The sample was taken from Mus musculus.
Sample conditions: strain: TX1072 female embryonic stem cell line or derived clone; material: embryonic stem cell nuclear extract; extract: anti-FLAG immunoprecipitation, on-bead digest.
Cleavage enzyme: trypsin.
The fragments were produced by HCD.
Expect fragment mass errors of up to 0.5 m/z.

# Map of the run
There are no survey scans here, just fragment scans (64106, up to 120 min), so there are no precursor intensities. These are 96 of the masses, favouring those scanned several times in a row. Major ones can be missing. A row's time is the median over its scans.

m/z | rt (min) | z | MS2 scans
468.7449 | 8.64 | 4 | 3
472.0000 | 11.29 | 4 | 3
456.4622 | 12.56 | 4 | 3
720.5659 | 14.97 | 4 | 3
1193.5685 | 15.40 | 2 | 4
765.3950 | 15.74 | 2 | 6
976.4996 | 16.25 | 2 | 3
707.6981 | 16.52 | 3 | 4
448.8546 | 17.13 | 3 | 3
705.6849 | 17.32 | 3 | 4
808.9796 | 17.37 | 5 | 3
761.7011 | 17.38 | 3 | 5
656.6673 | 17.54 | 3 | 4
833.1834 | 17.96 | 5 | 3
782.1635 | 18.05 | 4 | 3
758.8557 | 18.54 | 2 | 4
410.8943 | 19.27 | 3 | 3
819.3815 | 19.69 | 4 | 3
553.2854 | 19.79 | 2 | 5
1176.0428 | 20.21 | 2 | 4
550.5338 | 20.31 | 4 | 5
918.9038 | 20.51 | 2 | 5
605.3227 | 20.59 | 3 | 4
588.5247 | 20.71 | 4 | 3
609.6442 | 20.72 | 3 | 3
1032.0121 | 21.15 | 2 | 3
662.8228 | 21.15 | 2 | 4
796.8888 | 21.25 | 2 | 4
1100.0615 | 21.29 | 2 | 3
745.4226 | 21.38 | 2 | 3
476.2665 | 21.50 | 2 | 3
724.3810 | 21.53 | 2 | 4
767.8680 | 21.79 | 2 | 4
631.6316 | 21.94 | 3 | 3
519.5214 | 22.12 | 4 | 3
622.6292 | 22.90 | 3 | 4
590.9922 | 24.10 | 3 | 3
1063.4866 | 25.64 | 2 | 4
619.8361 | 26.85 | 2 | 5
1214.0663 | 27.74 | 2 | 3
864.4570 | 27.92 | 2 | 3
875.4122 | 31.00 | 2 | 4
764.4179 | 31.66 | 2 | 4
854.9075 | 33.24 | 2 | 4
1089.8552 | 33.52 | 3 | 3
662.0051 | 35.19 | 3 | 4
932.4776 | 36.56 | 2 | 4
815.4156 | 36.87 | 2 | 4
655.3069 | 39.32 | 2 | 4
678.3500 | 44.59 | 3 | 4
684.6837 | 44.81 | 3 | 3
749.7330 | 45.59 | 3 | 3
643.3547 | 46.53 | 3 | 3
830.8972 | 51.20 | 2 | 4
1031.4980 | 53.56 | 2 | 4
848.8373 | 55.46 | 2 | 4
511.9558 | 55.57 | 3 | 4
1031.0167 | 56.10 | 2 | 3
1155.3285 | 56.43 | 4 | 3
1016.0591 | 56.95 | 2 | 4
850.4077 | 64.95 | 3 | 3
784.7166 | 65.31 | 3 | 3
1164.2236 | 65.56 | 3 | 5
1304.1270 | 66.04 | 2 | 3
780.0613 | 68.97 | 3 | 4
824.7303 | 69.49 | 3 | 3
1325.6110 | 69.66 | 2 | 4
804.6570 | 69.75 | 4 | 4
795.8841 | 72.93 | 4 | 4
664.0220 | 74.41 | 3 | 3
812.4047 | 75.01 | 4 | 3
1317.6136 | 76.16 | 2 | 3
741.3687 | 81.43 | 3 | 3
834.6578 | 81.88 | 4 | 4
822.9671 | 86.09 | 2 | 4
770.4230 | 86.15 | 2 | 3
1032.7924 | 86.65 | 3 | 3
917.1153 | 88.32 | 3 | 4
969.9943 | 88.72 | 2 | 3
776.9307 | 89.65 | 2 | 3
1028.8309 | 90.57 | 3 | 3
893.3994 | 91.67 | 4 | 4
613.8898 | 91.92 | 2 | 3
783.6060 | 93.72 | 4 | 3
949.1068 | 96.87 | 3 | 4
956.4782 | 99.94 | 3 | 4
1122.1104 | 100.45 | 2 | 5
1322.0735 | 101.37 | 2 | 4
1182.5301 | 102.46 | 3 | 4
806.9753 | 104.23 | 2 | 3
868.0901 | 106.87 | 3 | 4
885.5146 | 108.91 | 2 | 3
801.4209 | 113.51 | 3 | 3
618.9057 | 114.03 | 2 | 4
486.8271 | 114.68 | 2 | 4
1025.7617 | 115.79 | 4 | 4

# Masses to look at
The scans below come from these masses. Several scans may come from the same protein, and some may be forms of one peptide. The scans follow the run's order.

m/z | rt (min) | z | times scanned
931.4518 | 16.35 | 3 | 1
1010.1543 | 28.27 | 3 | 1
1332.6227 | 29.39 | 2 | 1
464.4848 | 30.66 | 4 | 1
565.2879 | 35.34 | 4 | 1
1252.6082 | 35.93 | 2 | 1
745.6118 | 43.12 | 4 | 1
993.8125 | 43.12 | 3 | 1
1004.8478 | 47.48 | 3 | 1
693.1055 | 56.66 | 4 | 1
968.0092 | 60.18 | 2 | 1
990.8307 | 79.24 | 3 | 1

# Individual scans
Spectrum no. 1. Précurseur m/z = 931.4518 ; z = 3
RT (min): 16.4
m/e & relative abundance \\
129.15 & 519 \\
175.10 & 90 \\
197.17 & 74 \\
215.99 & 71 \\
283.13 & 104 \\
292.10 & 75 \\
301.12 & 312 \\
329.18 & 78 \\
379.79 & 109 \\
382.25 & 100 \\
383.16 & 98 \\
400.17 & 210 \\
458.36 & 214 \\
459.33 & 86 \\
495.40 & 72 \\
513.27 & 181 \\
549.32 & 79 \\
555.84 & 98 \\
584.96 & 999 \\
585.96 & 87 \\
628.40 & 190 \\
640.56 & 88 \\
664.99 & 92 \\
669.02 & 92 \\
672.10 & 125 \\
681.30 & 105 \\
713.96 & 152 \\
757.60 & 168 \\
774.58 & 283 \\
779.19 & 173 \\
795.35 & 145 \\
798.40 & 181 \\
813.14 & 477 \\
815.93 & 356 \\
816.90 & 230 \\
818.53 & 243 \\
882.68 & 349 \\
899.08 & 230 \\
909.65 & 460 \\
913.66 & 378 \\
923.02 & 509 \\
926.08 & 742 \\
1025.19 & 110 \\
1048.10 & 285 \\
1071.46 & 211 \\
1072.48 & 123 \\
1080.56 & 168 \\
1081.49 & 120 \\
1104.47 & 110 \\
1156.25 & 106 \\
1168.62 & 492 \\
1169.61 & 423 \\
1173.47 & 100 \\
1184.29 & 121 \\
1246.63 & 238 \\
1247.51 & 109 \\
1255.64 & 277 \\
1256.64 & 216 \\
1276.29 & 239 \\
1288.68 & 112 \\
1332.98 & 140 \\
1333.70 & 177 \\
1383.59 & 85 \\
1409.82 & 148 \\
Candidates, best first: {"KLSVDNNTSATDYKSPPAENSDSPVR": "90%"}
From: Supervillin (Svil, Q8K4L3)
Matched peaks:
- y1, 175.10
- y4, 458.36
- y10, 1071.46
- y11, 1168.62
- y11(2+), 584.96
- y12, 1255.64
- y12(2+), 628.40
- y13, 1383.59
- y24(2+), 1276.29
- y25(2+), 1332.98
- b12, 1246.63
- b13, 1409.82
- b15(2+), 813.14
- b22(3+), 779.19
- y4 M+1, 459.33
- y10 M+1, 1072.48
- y11 M+1, 1169.61
- b12 M+1, 1247.51
- y12 M+1, 1256.64

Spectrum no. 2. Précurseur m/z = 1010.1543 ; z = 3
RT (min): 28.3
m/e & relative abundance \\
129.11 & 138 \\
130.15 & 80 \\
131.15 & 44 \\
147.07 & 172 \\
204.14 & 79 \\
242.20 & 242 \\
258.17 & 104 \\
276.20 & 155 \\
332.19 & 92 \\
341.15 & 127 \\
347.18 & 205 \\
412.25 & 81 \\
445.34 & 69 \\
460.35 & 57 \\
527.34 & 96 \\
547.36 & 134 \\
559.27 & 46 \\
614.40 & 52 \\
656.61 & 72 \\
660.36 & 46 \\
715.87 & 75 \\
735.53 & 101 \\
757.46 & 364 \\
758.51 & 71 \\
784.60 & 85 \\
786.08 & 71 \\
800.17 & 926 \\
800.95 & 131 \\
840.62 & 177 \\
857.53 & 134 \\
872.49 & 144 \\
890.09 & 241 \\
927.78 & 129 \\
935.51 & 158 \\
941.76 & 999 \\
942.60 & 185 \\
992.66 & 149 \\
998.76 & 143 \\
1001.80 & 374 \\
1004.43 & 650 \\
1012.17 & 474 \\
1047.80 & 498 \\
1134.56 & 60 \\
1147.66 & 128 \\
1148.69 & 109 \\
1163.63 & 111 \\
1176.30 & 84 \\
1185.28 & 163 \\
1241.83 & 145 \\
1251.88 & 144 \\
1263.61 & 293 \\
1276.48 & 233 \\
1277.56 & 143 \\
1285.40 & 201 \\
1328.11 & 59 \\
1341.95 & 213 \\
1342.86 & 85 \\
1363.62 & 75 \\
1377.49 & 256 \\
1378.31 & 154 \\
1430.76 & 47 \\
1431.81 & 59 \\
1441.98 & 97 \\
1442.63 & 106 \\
Candidates, best first: {"ALARDQANEGRESAEPGEPDSSTLSLAEK": "99%"}
From: Supervillin (Svil, Q8K4L3)
Matched peaks:
- y1, 147.07
- y2, 276.20
- y3, 347.18
- y4, 460.35
- y5, 547.36
- y6, 660.36
- y9, 935.51
- y11, 1147.66
- y14, 1430.76
- y14(2+), 715.87
- y19(2+), 1001.80
- y24(2+), 1251.88
- b4, 412.25
- b5, 527.34
- b12(2+), 656.61
- b14(2+), 735.53
- b15(2+), 800.17
- b18(2+), 941.76
- b20(2+), 1047.80
- b22(2+), 1134.56
- b23(2+), 1185.28
- b24(2+), 1241.83
- b25(2+), 1285.40
- b26(2+), 1341.95
- b27(2+), 1377.49
- b28(2+), 1441.98
- y1-H2O, 129.11
- y2-H2O, 258.17
- prec-H2O(3+), 1004.43
- y11 M+1, 1148.69

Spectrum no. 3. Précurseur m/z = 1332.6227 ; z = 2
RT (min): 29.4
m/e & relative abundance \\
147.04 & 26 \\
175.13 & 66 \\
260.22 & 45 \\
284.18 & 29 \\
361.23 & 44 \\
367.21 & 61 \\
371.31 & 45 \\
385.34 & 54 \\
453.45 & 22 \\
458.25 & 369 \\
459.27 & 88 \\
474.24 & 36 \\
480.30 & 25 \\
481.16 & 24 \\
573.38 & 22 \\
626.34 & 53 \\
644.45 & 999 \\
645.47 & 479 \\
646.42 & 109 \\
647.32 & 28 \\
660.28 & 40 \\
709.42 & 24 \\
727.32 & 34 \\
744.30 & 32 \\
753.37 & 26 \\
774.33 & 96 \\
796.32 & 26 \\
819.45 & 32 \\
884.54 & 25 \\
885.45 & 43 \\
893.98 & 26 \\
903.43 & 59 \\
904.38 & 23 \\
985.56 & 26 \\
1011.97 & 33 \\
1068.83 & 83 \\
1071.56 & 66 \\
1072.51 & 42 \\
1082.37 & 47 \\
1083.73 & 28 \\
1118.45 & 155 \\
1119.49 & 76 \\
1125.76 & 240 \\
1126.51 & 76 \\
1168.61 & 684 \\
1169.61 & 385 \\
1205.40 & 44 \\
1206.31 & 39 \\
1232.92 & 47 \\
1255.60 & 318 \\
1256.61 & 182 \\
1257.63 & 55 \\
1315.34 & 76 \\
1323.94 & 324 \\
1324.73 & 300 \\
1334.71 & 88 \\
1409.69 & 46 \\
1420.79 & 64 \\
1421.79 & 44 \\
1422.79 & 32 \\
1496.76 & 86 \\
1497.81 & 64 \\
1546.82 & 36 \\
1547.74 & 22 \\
Compared with scan 1, this peptide measures about 128.10 Da lighter. The peaks in common include that scan's y1, y4, y10, y11 and y12. Shifted by that mass: scan 1's b12 to 1118.45 (b11 here).
Candidates, best first: {"LSVDNNTSATDYKSPPAENSDSPVR": "99%"}
From: Supervillin (Svil, Q8K4L3)
Matched peaks:
- y1, 175.13
- y3, 371.31
- y4, 458.25
- y5, 573.38
- y6, 660.28
- y7, 774.33
- y8, 903.43
- y10, 1071.56
- y11, 1168.61
- y12, 1255.60
- y14, 1546.82
- y20(2+), 1068.83
- y21(2+), 1125.76
- b7, 744.30
- b11, 1118.45
- b13, 1409.69
- b14, 1496.76
- b6-NH3, 626.34
- b7-NH3, 727.32
- b9-H2O, 884.54
- b10-H2O, 985.56
- prec-H2O(2+), 1323.94
- y4 M+1, 459.27
- y8 M+1, 904.38
- y10 M+1, 1072.51
- b11 M+1, 1119.49
- y11 M+1, 1169.61
- y12 M+1, 1256.61
- b14 M+1, 1497.81
- y14 M+1, 1547.74

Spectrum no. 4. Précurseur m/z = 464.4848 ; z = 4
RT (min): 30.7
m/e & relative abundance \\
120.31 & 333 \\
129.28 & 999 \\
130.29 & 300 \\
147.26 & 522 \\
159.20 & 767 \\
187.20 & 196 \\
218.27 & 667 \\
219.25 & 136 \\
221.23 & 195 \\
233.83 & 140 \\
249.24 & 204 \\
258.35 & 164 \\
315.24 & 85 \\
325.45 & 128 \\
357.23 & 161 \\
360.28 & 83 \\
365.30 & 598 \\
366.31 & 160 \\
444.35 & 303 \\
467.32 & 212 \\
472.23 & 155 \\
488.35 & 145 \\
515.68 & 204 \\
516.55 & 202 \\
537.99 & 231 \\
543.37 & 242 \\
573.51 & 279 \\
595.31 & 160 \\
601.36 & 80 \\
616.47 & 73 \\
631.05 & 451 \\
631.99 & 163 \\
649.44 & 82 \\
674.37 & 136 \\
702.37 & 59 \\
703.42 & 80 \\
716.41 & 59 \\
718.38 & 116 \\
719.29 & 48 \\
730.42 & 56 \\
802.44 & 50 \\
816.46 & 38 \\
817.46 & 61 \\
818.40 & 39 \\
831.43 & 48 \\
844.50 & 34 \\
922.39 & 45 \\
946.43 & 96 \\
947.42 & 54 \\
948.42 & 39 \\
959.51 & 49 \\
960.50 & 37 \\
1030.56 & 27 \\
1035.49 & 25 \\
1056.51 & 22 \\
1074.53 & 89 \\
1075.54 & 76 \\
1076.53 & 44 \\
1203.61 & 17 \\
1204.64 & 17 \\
Candidates, best first: {"SVKEVMKLDDDETFAK": "99%"}
From: Supervillin (Svil, Q8K4L3)
Matched peaks:
- y1, 147.26
- y2, 218.27
- y3, 365.30
- y4(2+), 233.83
- y5, 595.31
- b2, 187.20
- b3, 315.24
- b4, 444.35
- b5, 543.37
- b6, 674.37
- b7, 802.44
- b9, 1030.56
- b9(2+), 515.68
- b10(2+), 573.51
- b11(2+), 631.05
- y1-H2O, 129.28
- y8-H2O, 922.39
- y9-H2O, 1035.49
- a2, 159.20
- immonium F, 120.31
- y3 M+1, 366.31

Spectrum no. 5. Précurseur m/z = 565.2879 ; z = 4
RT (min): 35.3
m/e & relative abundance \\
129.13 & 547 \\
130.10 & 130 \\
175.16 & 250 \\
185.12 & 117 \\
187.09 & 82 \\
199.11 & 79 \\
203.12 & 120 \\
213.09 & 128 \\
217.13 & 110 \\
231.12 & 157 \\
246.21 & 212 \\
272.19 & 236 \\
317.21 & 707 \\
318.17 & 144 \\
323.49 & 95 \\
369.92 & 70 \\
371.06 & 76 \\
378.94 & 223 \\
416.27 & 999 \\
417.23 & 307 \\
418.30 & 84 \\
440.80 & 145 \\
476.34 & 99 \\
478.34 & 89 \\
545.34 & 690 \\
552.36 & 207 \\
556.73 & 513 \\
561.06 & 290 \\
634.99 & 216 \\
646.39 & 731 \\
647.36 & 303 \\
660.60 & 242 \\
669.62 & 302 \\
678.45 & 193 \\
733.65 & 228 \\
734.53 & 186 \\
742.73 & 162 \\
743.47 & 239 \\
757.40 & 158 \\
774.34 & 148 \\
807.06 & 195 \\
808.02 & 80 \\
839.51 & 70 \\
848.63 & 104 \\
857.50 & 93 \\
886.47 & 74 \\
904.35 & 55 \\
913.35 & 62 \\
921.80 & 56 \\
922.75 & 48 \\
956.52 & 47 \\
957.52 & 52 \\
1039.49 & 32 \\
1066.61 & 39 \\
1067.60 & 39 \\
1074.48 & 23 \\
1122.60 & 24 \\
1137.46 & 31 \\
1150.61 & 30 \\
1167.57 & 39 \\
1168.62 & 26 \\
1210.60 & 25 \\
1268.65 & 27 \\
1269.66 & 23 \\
Candidates, best first: {"KFSLKEFGETTSEQTEVAAR": "99%"}
From: Supervillin (Svil, Q8K4L3)
Matched peaks:
- y1, 175.16
- y2, 246.21
- y3, 317.21
- y4, 416.27
- y5, 545.34
- y6, 646.39
- y7, 774.34
- b4, 476.34
- b7(2+), 440.80
- b9, 1066.61
- b10, 1167.57
- b11, 1268.65
- b11(2+), 634.99
- b12(2+), 678.45
- b13(2+), 742.73
- b14(2+), 807.06
- b15(2+), 857.50
- y7-NH3, 757.40
- y8-NH3, 886.47
- y10-NH3, 1074.48
- b10-NH3, 1150.61
- b12-H2O(2+), 669.62
- b15-H2O(2+), 848.63
- prec-H2O(4+), 561.06
- y4 M+1, 417.23
- y6 M+1, 647.36
- b10 M+1, 1168.62
- b11 M+1, 1269.66

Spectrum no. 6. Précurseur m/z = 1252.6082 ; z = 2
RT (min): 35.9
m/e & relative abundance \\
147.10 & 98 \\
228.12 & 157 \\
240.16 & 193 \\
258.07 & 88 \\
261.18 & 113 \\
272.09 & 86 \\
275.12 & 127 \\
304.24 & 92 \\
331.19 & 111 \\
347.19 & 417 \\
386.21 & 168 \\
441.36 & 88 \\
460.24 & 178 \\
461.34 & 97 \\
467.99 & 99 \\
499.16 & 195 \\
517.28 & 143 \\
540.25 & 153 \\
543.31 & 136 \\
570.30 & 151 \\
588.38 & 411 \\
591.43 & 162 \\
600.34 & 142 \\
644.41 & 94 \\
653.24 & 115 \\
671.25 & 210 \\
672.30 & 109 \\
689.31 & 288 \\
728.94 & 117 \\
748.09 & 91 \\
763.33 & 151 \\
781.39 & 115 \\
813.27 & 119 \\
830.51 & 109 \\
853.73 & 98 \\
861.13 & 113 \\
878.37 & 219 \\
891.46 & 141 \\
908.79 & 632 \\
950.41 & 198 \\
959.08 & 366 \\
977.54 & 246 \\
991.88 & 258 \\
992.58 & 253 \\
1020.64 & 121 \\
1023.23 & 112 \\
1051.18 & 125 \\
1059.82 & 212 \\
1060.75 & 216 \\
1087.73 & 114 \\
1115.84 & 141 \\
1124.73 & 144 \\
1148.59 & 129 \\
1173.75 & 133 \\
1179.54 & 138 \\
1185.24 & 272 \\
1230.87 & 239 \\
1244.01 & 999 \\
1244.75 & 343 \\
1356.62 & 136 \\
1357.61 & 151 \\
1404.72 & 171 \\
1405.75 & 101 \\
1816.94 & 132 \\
Candidates, best first: {"ASVQMATPGAWKQQESSEQLAEK": "99%"}
From: Supervillin (Svil, Q8K4L3)
Matched peaks:
- y1, 147.10
- y3, 347.19
- y4, 460.24
- y5, 588.38
- y8, 891.46
- y9, 1020.64
- y10, 1148.59
- y12, 1404.72
- y16(2+), 908.79
- y21(2+), 1173.75
- b3, 258.07
- b4, 386.21
- b5, 517.28
- b7, 689.31
- b13, 1356.62
- b19(2+), 1023.23
- b22(2+), 1179.54
- y19-H2O(2+), 1051.18
- b3-H2O, 240.16
- b5-H2O, 499.16
- b7-H2O, 671.25
- b6-H2O or y5-H2O, 570.30
- y17(2+) or b18(2+), 959.08
- prec-H2O(2+), 1244.01
- y12 M+1, 1405.75

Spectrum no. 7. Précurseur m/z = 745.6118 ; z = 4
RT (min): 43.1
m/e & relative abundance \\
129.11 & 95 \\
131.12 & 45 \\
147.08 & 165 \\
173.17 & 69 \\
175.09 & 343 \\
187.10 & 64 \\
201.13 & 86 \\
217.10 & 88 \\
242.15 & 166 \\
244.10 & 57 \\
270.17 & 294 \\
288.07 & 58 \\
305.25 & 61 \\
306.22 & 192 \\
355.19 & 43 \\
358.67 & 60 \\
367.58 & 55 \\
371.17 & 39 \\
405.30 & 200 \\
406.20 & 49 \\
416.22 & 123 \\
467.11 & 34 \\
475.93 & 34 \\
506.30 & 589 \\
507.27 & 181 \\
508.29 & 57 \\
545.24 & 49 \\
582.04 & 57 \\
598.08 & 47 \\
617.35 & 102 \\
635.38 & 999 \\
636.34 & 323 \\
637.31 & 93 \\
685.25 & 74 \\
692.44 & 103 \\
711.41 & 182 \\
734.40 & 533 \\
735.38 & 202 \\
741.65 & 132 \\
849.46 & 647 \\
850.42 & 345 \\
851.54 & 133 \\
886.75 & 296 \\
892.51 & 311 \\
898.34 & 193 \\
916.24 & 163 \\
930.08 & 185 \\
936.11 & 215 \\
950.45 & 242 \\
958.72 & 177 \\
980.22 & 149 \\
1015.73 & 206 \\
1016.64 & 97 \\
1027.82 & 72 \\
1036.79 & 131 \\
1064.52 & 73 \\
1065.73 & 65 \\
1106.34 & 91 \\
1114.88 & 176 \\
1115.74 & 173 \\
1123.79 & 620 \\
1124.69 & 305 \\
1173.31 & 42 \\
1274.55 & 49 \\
Candidates, best first: {"SSLQENLDLKDKQASEENTDVETVMR": "99%"}
From: Supervillin (Svil, Q8K4L3)
Matched peaks:
- y2, 306.22
- y3, 405.30
- y4, 506.30
- y5, 635.38
- y6, 734.40
- y7, 849.46
- y8, 950.45
- y8(2+), 475.93
- y9, 1064.52
- y23(3+), 898.34
- b4, 416.22
- b5, 545.24
- b17(2+), 958.72
- b18(2+), 1015.73
- b19(3+), 711.41
- b20(2+), 1123.79
- b21(2+), 1173.31
- b24(3+), 892.51
- y5-H2O, 617.35
- b3-H2O, 270.17
- a2, 147.08
- y1 or b2, 175.09
- y24(3+) or b25(3+), 936.11
- y3 M+1, 406.20
- y4 M+1, 507.27
- y5 M+1, 636.34
- y6 M+1, 735.38
- y7 M+1, 850.42

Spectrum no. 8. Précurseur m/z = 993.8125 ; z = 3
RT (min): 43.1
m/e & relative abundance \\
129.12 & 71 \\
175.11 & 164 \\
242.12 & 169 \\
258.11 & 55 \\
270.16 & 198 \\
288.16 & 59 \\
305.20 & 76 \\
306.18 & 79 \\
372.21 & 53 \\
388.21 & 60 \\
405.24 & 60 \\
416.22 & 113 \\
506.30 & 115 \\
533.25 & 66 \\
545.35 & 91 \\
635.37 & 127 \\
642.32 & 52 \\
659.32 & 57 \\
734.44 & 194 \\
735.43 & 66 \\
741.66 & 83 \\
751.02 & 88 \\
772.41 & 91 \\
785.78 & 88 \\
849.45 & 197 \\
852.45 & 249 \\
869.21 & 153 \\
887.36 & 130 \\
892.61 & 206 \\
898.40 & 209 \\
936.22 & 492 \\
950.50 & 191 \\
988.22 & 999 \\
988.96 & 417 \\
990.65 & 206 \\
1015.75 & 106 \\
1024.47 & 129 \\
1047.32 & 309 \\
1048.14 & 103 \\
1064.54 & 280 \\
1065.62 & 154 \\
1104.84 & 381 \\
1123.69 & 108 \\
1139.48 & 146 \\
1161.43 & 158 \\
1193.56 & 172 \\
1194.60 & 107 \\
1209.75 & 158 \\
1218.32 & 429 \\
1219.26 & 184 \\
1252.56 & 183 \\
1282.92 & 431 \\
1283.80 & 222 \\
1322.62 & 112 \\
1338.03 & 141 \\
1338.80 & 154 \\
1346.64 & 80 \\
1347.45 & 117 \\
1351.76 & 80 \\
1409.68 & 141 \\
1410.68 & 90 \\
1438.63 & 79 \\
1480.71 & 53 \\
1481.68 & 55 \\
The same neutral mass as scan 7, in a different charge state and at about the same time. Shared peaks include that scan's y3, y4, y5, y6, y7, y8, y9 and y23(3+).
Candidates, best first: {"SSLQENLDLKDKQASEENTDVETVMR": "99%"}
From: Supervillin (Svil, Q8K4L3)
Matched peaks:
- y2, 306.18
- y3, 405.24
- y4, 506.30
- y5, 635.37
- y6, 734.44
- y7, 849.45
- y8, 950.50
- y9, 1064.54
- y9(2+), 533.25
- y10, 1193.56
- y11, 1322.62
- y12, 1409.68
- y13, 1480.71
- y15(2+), 869.21
- y17(2+), 990.65
- y18(2+), 1047.32
- y19(2+), 1104.84
- y20(2+), 1161.43
- y21(2+), 1218.32
- y22(2+), 1282.92
- y23(2+), 1346.64
- y23(3+), 898.40
- b4, 416.22
- b5, 545.35
- b6, 659.32
- b7, 772.41
- b8, 887.36
- b14(2+), 785.78
- b18(2+), 1015.75
- b20(2+), 1123.69
- b3-H2O, 270.16
- b6-NH3, 642.32
- b13-H2O(2+), 741.66
- y1 or b2, 175.11
- y24(3+) or b25(3+), 936.22
- prec-H2O(3+), 988.22
- y6 M+1, 735.43
- y9 M+1, 1065.62
- y10 M+1, 1194.60
- y12 M+1, 1410.68

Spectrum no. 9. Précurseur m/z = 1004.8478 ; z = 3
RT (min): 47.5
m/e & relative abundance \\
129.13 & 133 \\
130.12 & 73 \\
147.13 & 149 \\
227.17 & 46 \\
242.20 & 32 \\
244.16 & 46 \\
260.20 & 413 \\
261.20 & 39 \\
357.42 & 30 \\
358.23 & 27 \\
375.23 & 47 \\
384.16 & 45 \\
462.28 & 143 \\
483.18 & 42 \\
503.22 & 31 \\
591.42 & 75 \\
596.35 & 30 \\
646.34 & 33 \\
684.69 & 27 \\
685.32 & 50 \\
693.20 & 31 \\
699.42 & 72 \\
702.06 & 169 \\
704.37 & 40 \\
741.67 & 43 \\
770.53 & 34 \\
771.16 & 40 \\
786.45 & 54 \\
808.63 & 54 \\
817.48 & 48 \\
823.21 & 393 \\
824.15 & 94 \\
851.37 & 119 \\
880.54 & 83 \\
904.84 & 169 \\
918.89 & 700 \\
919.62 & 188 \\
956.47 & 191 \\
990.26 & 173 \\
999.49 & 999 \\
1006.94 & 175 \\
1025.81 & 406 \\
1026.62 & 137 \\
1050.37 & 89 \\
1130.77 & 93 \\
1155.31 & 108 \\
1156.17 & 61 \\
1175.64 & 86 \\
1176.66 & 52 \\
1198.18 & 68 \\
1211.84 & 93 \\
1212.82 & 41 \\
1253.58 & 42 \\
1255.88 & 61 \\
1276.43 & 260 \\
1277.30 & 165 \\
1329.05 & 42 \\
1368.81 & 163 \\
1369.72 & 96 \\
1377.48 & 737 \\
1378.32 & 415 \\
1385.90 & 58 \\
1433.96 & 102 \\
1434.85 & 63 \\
Candidates, best first: {"SRGTTPVSKPLEDIEARPDMQLESDLK": "99%"}
From: Supervillin (Svil, Q8K4L3)
Matched peaks:
- y1, 147.13
- y2, 260.20
- y3, 375.23
- y4, 462.28
- y5, 591.42
- y6, 704.37
- y10, 1175.64
- y12(2+), 702.06
- y14(2+), 823.21
- y15(2+), 880.54
- y18(2+), 1050.37
- y22(2+), 1255.88
- y24(3+), 904.84
- b2, 244.16
- b5, 503.22
- b7, 699.42
- b8, 786.45
- b12, 1253.58
- b13, 1368.81
- b14(2+), 741.67
- b17(2+), 919.62
- b19(2+), 1025.81
- b21(2+), 1155.31
- b22(2+), 1211.84
- b23(2+), 1276.43
- b23(3+), 851.37
- b25(2+), 1377.48
- b26(2+), 1433.96
- b26(3+), 956.47
- y1-H2O, 129.13
- y2-H2O, 242.20
- y21-H2O(2+), 1198.18
- b2-NH3, 227.17
- b4-H2O, 384.16
- y10 M+1, 1176.66
- b13 M+1, 1369.72

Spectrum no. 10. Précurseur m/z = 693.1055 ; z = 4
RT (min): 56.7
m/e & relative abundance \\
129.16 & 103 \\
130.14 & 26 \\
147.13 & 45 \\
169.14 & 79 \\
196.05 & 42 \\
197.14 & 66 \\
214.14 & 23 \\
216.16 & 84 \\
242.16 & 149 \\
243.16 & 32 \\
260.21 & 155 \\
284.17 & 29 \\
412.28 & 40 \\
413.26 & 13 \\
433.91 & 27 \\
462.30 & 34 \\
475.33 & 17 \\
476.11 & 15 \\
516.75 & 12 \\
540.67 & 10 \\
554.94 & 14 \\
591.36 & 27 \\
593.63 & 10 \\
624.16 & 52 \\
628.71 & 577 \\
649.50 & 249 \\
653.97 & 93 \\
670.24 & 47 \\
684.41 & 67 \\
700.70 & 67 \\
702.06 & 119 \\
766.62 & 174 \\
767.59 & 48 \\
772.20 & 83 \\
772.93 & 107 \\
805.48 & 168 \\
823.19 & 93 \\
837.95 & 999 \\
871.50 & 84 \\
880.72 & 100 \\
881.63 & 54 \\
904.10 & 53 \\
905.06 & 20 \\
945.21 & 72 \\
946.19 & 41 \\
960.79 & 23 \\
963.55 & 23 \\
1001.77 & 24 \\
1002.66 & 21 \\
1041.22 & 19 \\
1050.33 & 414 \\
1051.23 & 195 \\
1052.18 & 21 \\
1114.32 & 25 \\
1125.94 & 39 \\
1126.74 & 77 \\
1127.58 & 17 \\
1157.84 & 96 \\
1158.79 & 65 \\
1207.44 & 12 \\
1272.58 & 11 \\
Compared with scan 9, the neutral mass is about 243.13 Da lighter. Recurring here: scan 9's y1, y4, y5, y12(2+), y14(2+), y15(2+) and y18(2+). Shifted by that mass, divided by the ion's charge: scan 9's b19(2+) to 904.10 (b17(2+) here).
Candidates, best first: {"GTTPVSKPLEDIEARPDMQLESDLK": "99%"}
From: Supervillin (Svil, Q8K4L3)
Matched peaks:
- y1, 147.13
- y4, 462.30
- y5, 591.36
- y8, 963.55
- y12(2+), 702.06
- y13(2+), 766.62
- y14(2+), 823.19
- y15(2+), 880.72
- y16(2+), 945.21
- y17(2+), 1001.77
- y18(2+), 1050.33
- y19(2+), 1114.32
- y20(2+), 1157.84
- y20(3+), 772.20
- y21(3+), 805.48
- b13(2+), 684.41
- b17(2+), 904.10
- y1-H2O, 129.16
- b3-H2O or y2-H2O, 242.16
- y2 or b3, 260.21
- y23(3+) or y15-H2O(2+), 871.50

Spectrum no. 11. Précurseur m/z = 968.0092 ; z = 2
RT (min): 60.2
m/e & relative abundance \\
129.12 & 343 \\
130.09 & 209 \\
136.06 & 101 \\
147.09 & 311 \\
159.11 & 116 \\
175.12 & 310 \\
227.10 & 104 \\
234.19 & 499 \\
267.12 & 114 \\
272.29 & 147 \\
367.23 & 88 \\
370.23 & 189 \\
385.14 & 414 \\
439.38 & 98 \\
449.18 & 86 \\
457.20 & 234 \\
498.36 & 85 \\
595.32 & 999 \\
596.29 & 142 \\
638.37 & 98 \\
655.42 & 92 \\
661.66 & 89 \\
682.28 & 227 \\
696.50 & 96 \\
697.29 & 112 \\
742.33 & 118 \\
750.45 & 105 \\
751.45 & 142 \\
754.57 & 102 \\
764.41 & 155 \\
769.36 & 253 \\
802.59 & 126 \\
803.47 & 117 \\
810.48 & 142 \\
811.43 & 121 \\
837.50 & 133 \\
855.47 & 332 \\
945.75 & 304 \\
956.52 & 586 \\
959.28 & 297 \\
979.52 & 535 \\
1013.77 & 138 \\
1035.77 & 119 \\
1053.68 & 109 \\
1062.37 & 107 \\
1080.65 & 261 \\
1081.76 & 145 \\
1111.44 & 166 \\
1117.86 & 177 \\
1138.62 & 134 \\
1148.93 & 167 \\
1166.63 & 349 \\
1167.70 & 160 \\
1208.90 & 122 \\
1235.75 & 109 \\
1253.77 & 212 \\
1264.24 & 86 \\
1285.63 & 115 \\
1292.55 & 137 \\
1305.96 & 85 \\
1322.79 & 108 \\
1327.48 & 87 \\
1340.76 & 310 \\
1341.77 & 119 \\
Candidates, best first: {"KGLASPTSITPISSPLC[Trioxidation]SK": "90%"}
From: Supervillin (Svil, Q8K4L3)
Matched peaks:
- y1, 147.09
- y2, 234.19
- y3, 385.14
- y4, 498.36
- y5, 595.32
- y6, 682.28
- y7, 769.36
- y9, 979.52
- y10, 1080.65
- b4, 370.23
- b5, 457.20
- b7, 655.42
- b8, 742.33
- b9, 855.47
- b10, 956.52
- b11, 1053.68
- b12, 1166.63
- b13, 1253.77
- b14, 1340.76
- y1-H2O, 129.12
- b7-NH3, 638.37
- b9-H2O, 837.50
- b13-H2O, 1235.75
- b14-H2O, 1322.79
- prec-H2O(2+), 959.28
- y5 M+1, 596.29
- y10 M+1, 1081.76
- b12 M+1, 1167.70
- b14 M+1, 1341.77

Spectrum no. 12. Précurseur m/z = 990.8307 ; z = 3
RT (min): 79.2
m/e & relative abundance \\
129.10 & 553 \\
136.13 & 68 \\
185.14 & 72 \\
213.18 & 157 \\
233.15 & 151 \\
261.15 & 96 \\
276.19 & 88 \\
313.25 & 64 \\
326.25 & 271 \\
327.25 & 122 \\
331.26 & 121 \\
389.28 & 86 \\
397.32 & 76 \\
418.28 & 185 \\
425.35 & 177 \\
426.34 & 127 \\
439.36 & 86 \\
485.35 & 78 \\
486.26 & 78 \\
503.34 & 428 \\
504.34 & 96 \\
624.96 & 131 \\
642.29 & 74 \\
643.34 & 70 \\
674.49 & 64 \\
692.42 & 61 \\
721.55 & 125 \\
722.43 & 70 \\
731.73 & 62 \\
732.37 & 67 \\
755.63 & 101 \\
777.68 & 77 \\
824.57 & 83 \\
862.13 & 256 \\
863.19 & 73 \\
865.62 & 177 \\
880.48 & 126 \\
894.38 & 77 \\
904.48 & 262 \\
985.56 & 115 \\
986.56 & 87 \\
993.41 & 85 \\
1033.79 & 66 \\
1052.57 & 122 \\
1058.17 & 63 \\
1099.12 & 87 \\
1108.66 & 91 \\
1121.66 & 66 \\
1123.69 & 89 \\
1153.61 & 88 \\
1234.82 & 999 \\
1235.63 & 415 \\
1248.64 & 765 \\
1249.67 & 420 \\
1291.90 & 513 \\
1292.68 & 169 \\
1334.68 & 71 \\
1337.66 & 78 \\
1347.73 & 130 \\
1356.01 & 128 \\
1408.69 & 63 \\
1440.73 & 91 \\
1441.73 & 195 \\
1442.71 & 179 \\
Candidates, best first: {"LFKNPCAMFASGEVKVPVGDSFLDSPSK": "90%"}
From: Supervillin (Svil, Q8K4L3)
Matched peaks:
- y3, 331.26
- y4, 418.28
- y7(2+), 397.32
- y8, 880.48
- y12, 1248.64
- y12(2+), 624.96
- y13, 1347.73
- y13(2+), 674.49
- y20(2+), 1033.79
- y21(2+), 1099.12
- y24(2+), 1234.82
- y25(2+), 1291.90
- y26(2+), 1356.01
- y26(3+), 904.48
- b2, 261.15
- b3, 389.28
- b4, 503.34
- b10, 1123.69
- b16(2+), 862.13
- y1-H2O, 129.10
- y3-H2O, 313.25
- b4-H2O, 485.35
- a2, 233.15
- y10 or b9, 1052.57
- b4 M+1, 504.34
- y12 M+1, 1249.67

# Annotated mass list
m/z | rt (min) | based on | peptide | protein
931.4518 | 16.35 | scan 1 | KLSVDNNTSATDYKSPPAENSDSPVR | Svil
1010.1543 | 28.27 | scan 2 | ALARDQANEGRESAEPGEPDSSTLSLAEK | Svil
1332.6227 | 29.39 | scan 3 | LSVDNNTSATDYKSPPAENSDSPVR | Svil
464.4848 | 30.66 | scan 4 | SVKEVMKLDDDETFAK | Svil
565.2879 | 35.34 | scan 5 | KFSLKEFGETTSEQTEVAAR | Svil
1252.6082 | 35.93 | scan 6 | ASVQMATPGAWKQQESSEQLAEK | Svil
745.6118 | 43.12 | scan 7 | SSLQENLDLKDKQASEENTDVETVMR | Svil
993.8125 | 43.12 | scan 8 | SSLQENLDLKDKQASEENTDVETVMR | Svil
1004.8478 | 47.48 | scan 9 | SRGTTPVSKPLEDIEARPDMQLESDLK | Svil
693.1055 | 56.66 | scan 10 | GTTPVSKPLEDIEARPDMQLESDLK | Svil
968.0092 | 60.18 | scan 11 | KGLASPTSITPISSPLC[Trioxidation]SK | Svil
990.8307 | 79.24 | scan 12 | LFKNPCAMFASGEVKVPVGDSFLDSPSK | Svil

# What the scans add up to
- Scans 1, 2, 3, 4, 5, 6, 7, 8, 9, 10, 11 and 12: 11 peptides of Supervillin (Svil, Q8K4L3). These scans cover residues 749-777, 855-880, 983-1028, 1030-1080, 1177-1222 and 1251-1266 of its 2170 residues.